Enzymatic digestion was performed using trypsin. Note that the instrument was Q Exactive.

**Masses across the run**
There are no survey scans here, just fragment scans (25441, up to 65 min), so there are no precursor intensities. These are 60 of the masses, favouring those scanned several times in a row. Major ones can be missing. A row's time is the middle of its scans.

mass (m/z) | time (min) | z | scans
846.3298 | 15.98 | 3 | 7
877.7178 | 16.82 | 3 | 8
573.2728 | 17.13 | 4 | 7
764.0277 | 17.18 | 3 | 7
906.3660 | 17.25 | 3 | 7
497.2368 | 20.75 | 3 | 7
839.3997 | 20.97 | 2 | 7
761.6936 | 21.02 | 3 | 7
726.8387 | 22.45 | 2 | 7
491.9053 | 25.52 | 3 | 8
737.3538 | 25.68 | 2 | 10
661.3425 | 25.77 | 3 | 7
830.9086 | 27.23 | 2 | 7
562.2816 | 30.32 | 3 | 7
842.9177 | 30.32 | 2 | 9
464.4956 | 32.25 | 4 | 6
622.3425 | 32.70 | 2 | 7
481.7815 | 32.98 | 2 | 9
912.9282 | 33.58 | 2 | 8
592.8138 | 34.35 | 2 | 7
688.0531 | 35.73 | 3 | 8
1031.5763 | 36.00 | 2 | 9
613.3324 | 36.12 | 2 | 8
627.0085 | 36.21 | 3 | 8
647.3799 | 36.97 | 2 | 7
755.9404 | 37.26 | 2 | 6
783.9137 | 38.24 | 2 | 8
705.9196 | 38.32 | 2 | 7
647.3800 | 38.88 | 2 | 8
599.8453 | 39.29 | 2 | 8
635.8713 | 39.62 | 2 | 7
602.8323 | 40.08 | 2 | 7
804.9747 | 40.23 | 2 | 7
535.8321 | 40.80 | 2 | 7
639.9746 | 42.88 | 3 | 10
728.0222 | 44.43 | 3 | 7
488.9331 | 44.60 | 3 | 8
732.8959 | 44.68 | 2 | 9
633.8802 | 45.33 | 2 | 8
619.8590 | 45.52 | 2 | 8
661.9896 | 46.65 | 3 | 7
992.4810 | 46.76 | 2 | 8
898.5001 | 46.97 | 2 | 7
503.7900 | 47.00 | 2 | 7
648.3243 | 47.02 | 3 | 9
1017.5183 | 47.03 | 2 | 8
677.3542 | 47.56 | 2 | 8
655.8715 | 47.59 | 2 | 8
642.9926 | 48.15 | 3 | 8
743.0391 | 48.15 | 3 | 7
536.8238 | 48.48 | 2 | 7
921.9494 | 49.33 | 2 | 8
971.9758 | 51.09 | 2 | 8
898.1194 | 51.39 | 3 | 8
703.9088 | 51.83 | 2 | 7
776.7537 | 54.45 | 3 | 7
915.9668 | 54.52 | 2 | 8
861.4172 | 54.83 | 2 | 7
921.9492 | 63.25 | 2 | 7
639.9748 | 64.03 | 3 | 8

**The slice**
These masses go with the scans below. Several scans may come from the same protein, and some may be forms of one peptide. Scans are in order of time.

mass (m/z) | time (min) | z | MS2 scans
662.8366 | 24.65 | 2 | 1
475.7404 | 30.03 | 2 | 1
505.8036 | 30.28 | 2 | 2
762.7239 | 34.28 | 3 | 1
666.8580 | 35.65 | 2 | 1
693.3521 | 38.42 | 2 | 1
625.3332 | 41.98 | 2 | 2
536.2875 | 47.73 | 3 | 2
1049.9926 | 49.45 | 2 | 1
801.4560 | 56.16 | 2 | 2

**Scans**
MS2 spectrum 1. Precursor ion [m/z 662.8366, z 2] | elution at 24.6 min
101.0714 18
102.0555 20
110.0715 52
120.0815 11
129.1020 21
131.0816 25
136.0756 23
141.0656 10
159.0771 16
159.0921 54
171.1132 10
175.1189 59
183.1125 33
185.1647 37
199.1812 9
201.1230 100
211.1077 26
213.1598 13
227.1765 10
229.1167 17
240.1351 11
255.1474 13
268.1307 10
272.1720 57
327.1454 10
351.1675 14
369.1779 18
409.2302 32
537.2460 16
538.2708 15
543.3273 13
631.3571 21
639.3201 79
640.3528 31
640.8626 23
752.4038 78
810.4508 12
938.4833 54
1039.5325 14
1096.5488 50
Best hit: EVGTWLTEHPR, 0.99
Assigned peaks: [(102.0555, "a1"), (110.0715, "imm(H)"), (131.0816, "internal GT-CO"), (141.0656, "internal GT-H2O"), (159.0771, "internal GT"), (159.0921, "imm(W)"), (175.1189, "y1"), (201.1230, "a2"), (211.1077, "b2-H2O"), (229.1167, "b2"), (255.1474, "y2-NH3"), (268.1307, "b3-H2O"), (272.1720, "y2"), (369.1779, "b4-H2O"), (409.2302, "y3"), (538.2708, "y4"), (639.3201, "y5"), (752.4038, "y6"), (938.4833, "y7"), (1039.5325, "y8"), (1096.5488, "y9")]

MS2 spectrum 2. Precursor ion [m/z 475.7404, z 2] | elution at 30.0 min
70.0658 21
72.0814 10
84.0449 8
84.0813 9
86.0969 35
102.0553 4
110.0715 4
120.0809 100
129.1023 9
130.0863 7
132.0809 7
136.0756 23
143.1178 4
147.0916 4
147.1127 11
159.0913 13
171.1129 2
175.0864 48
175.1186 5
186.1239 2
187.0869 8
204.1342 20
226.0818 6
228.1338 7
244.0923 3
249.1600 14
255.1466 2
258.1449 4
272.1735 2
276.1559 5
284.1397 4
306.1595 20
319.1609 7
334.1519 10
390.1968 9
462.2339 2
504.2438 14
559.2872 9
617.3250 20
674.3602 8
Best hit: FWLNADGK, 0.99
Assigned peaks: [(84.0813, "imm(K-NH3)"), (86.0969, "imm(L/I)"), (120.0809, "imm(F)"), (129.1023, "y1-H2O"), (130.0863, "y1-NH3"), (147.1127, "y1"), (159.0913, "imm(W)"), (186.1239, "y2-H2O"), (187.0869, "y4-NH3(2+)"), (204.1342, "y2"), (228.1338, "internal LN"), (244.0923, "internal ADG"), (306.1595, "a2"), (319.1609, "y3"), (334.1519, "b2"), (390.1968, "y4"), (504.2438, "y5"), (617.3250, "y6")]

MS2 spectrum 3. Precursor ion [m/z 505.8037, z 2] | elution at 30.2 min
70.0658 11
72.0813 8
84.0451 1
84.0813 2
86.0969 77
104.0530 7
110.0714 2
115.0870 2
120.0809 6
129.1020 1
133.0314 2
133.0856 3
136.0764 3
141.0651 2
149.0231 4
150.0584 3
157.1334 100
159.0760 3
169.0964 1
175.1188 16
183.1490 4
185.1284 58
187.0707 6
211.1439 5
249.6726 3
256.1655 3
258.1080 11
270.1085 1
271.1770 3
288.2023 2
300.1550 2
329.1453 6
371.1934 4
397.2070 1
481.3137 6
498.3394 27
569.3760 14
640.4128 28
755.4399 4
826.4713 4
Best hit: DALAALPALR, 0.99
Assigned peaks: [(70.0658, "imm(P)"), (86.0969, "imm(L/I)"), (159.0760, "a2"), (175.1188, "y1"), (187.0707, "b2"), (256.1655, "internal ALA"), (271.1770, "y2-NH3"), (288.2023, "y2"), (300.1550, "b3"), (371.1934, "b4"), (569.3760, "y5"), (640.4128, "y6")]

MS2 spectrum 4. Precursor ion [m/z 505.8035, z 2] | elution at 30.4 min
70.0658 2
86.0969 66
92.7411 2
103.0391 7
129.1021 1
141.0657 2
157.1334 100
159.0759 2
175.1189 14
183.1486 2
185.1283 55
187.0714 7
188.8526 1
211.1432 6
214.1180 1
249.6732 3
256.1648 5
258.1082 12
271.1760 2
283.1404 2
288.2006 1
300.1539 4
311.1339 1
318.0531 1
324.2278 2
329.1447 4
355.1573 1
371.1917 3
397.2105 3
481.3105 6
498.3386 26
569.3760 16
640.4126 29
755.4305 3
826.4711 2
The same precursor as scan 3 and at about the same time. Shared peaks include that scan's b2, b3, b4, y1, y2, y5 and y6.
Best hit: DALAALPALR, 0.99
Assigned peaks: [(70.0658, "imm(P)"), (86.0969, "imm(L/I)"), (159.0759, "a2"), (175.1189, "y1"), (187.0714, "b2"), (256.1648, "internal ALA"), (271.1760, "y2-NH3"), (288.2006, "y2"), (300.1539, "b3"), (371.1917, "b4"), (569.3760, "y5"), (640.4126, "y6")]

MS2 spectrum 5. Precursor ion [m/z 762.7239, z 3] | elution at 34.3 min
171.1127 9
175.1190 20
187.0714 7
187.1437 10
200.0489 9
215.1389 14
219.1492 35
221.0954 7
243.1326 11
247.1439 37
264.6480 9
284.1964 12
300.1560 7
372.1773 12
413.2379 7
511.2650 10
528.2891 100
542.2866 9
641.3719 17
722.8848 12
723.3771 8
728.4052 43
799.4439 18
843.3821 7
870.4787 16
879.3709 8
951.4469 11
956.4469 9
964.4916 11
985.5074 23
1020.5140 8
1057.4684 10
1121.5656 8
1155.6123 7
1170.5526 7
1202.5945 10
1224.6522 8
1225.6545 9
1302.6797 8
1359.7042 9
Best hit: no reliable match

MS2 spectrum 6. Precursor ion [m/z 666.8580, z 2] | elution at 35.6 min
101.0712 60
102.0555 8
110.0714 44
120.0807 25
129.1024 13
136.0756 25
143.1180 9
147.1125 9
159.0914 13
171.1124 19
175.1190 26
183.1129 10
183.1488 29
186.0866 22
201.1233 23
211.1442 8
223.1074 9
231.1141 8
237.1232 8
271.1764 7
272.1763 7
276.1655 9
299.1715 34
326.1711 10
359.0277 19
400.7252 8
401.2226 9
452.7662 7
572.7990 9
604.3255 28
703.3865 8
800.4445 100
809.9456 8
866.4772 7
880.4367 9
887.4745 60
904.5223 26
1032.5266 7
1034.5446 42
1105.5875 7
Best hit: LGQFSPVGQIMR, 0.99
Assigned peaks: [(101.0712, "imm(Q)"), (120.0807, "imm(F)"), (143.1180, "a2"), (171.1124, "b2"), (175.1190, "y1"), (186.0866, "internal GQ"), (271.1764, "a3"), (299.1715, "b3"), (400.7252, "y7(2+)"), (572.7990, "y10-H2O(2+)"), (604.3255, "y5"), (703.3865, "y6"), (800.4445, "y7"), (887.4745, "y8"), (1034.5446, "y9")]

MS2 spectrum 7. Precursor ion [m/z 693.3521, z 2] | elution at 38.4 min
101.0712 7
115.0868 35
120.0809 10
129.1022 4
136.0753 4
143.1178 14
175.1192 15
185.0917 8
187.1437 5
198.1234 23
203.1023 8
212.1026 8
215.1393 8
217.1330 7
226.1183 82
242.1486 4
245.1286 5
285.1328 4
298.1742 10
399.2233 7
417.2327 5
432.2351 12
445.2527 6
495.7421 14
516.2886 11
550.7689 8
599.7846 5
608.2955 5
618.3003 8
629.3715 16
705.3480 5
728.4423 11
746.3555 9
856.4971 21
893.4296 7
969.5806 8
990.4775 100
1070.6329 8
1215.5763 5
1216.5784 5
Best hit: GIPQPFQADAWR, 0.99
Assigned peaks: [(101.0712, "imm(Q)"), (120.0809, "imm(F)"), (143.1178, "a2"), (175.1192, "y1"), (432.2351, "y3"), (495.7421, "y8(2+)"), (550.7689, "y9-H2O(2+)"), (599.7846, "y10-NH3(2+)"), (608.2955, "y10(2+)"), (618.3003, "y5"), (746.3555, "y6"), (893.4296, "y7"), (990.4775, "y8"), (1215.5763, "y10"), (1216.5784, "y10 iso1")]
Probable second peptide in the scan: TTLTLQVIAAAQR (2+, m/z 693.41): b2 203.1023, b4 417.2327, y4 445.2527, y5 516.2886, y6 629.3715, y7 728.4423, y8 856.4971, y9 969.5806, y10 1070.6329

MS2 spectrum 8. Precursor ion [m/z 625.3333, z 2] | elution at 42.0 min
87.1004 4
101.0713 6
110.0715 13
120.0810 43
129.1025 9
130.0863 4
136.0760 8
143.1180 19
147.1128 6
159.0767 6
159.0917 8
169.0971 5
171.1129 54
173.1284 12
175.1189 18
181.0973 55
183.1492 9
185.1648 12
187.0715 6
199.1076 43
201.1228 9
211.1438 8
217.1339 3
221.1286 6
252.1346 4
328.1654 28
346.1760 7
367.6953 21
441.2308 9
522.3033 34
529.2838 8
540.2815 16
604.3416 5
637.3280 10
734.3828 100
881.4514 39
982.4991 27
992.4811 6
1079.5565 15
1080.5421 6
Best hit: VAPTFPDSIFR, 0.99
Assigned peaks: [(120.0810, "imm(F)"), (143.1180, "a2"), (169.0971, "internal AP"), (171.1129, "b2"), (173.1284, "internal SI-CO"), (175.1189, "y1"), (181.0973, "internal PT-H2O"), (199.1076, "internal PT"), (201.1228, "internal SI"), (328.1654, "internal PTF-H2O"), (346.1760, "internal PTF"), (367.6953, "y6(2+)"), (441.2308, "y7(2+)"), (522.3033, "y4"), (540.2815, "y9(2+)"), (637.3280, "y5"), (734.3828, "y6"), (881.4514, "y7"), (982.4991, "y8"), (1079.5565, "y9")]

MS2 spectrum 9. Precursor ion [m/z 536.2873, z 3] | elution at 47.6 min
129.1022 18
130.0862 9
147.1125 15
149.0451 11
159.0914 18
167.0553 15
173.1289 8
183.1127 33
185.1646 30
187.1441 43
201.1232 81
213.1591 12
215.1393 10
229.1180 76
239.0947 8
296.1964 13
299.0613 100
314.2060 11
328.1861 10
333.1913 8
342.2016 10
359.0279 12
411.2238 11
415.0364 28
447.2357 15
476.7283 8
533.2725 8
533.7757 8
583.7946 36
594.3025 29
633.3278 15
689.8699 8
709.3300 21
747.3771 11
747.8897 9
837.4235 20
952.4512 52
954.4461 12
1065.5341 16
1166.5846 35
Best hit: LDLVTIDKDFGGWK, 0.99
Assigned peaks: [(129.1022, "y1-H2O"), (130.0862, "y1-NH3"), (147.1125, "y1"), (159.0914, "imm(W)"), (185.1646, "internal LV-CO"), (187.1441, "internal TI-CO"), (201.1232, "a2"), (213.1591, "internal LV"), (215.1393, "internal TI"), (229.1180, "b2"), (314.2060, "a3"), (328.1861, "internal DLV"), (333.1913, "y2"), (342.2016, "b3"), (447.2357, "y4"), (476.7283, "y8(2+)"), (533.2725, "y9(2+)"), (533.7757, "y9(2+) iso1"), (583.7946, "y10(2+)"), (594.3025, "y5"), (633.3278, "y11(2+)"), (689.8699, "y12(2+)"), (709.3300, "y6"), (747.3771, "y13(2+)"), (837.4235, "y7"), (952.4512, "y8"), (1065.5341, "y9"), (1166.5846, "y10")]

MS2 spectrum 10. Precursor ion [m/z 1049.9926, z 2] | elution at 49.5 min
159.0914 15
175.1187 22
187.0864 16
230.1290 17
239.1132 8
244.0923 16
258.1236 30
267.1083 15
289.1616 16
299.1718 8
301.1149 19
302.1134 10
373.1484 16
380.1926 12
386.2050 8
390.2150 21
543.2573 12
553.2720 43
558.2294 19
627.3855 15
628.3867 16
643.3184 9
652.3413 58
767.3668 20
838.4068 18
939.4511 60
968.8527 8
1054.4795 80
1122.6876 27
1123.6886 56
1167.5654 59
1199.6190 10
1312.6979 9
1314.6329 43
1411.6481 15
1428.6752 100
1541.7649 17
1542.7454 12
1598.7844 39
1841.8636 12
Best hit: AWDQGINFIDTADVYTGGR, 0.99
Assigned peaks: [(159.0914, "imm(W)"), (175.1187, "y1"), (230.1290, "a2"), (244.0923, "internal DQ"), (258.1236, "b2"), (289.1616, "y3"), (299.1718, "internal QGI"), (301.1149, "internal DQG"), (302.1134, "internal WD"), (373.1484, "b3"), (553.2720, "y5"), (558.2294, "b5"), (652.3413, "y6"), (767.3668, "y7"), (838.4068, "y8"), (939.4511, "y9"), (1054.4795, "y10"), (1167.5654, "y11"), (1314.6329, "y12"), (1411.6481, "y13-NH3"), (1428.6752, "y13"), (1541.7649, "y14"), (1598.7844, "y15"), (1841.8636, "y17")]

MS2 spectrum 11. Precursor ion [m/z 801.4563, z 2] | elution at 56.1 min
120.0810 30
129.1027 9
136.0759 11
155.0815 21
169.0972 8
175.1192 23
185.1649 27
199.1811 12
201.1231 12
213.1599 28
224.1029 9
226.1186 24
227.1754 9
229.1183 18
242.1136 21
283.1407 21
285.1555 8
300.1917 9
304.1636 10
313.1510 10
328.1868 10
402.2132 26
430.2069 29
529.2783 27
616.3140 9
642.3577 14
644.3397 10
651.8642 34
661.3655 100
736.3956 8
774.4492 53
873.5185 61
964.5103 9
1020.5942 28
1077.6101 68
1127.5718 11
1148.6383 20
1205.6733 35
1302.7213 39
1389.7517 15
Best hit: VLSPGAGFVIPFIER, 0.99
Assigned peaks: [(120.0810, "imm(F)"), (155.0815, "internal PG"), (175.1192, "y1"), (185.1649, "a2"), (201.1231, "internal LS"), (213.1599, "b2"), (224.1029, "internal SPG-H2O"), (226.1186, "internal PGA"), (242.1136, "internal SPG"), (283.1407, "internal PGAG"), (300.1917, "b3"), (304.1636, "y2"), (313.1510, "internal SPGA"), (430.2069, "internal PGAGF"), (529.2783, "internal PGAGFV"), (644.3397, "y5-NH3"), (651.8642, "y12(2+)"), (661.3655, "y5"), (774.4492, "y6"), (873.5185, "y7"), (1020.5942, "y8"), (1077.6101, "y9"), (1148.6383, "y10"), (1205.6733, "y11"), (1302.7213, "y12"), (1389.7517, "y13")]

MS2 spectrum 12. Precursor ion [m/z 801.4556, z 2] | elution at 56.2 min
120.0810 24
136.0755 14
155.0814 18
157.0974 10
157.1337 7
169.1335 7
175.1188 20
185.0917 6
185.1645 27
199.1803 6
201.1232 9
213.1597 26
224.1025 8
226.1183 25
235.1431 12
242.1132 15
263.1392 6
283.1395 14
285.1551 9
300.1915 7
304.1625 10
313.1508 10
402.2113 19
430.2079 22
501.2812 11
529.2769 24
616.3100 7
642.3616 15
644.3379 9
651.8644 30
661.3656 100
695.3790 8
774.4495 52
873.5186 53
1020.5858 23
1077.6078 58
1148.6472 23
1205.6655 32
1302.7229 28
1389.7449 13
The same precursor as scan 11 and at about the same time. The peaks in common include scan 11's y7, y8, y9, y10, y11, y12, y12(2+) and y13.
Best hit: VLSPGAGFVIPFIER, 0.99
Assigned peaks: [(120.0810, "imm(F)"), (155.0814, "internal PG"), (157.0974, "internal SP-CO"), (175.1188, "y1"), (185.0917, "internal SP"), (185.1645, "a2"), (201.1232, "internal LS"), (213.1597, "b2"), (224.1025, "internal SPG-H2O"), (226.1183, "internal PGA"), (242.1132, "internal SPG"), (283.1395, "internal PGAG"), (300.1915, "b3"), (304.1625, "y2"), (313.1508, "internal SPGA"), (430.2079, "internal PGAGF"), (529.2769, "internal PGAGFV"), (644.3379, "y5-NH3"), (651.8644, "y12(2+)"), (661.3656, "y5"), (695.3790, "y13(2+)"), (774.4495, "y6"), (873.5186, "y7"), (1020.5858, "y8"), (1077.6078, "y9"), (1148.6472, "y10"), (1205.6655, "y11"), (1302.7229, "y12"), (1389.7449, "y13")]

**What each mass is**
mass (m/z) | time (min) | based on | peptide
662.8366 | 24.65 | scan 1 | EVGTWLTEHPR
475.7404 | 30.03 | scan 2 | FWLNADGK
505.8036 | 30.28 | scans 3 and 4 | DALAALPALR
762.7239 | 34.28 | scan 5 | no label
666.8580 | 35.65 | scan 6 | LGQFSPVGQIMR
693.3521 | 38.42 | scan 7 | GIPQPFQADAWR
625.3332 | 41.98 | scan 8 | VAPTFPDSIFR
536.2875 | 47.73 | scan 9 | LDLVTIDKDFGGWK
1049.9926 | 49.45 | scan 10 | AWDQGINFIDTADVYTGGR
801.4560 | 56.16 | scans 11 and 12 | VLSPGAGFVIPFIER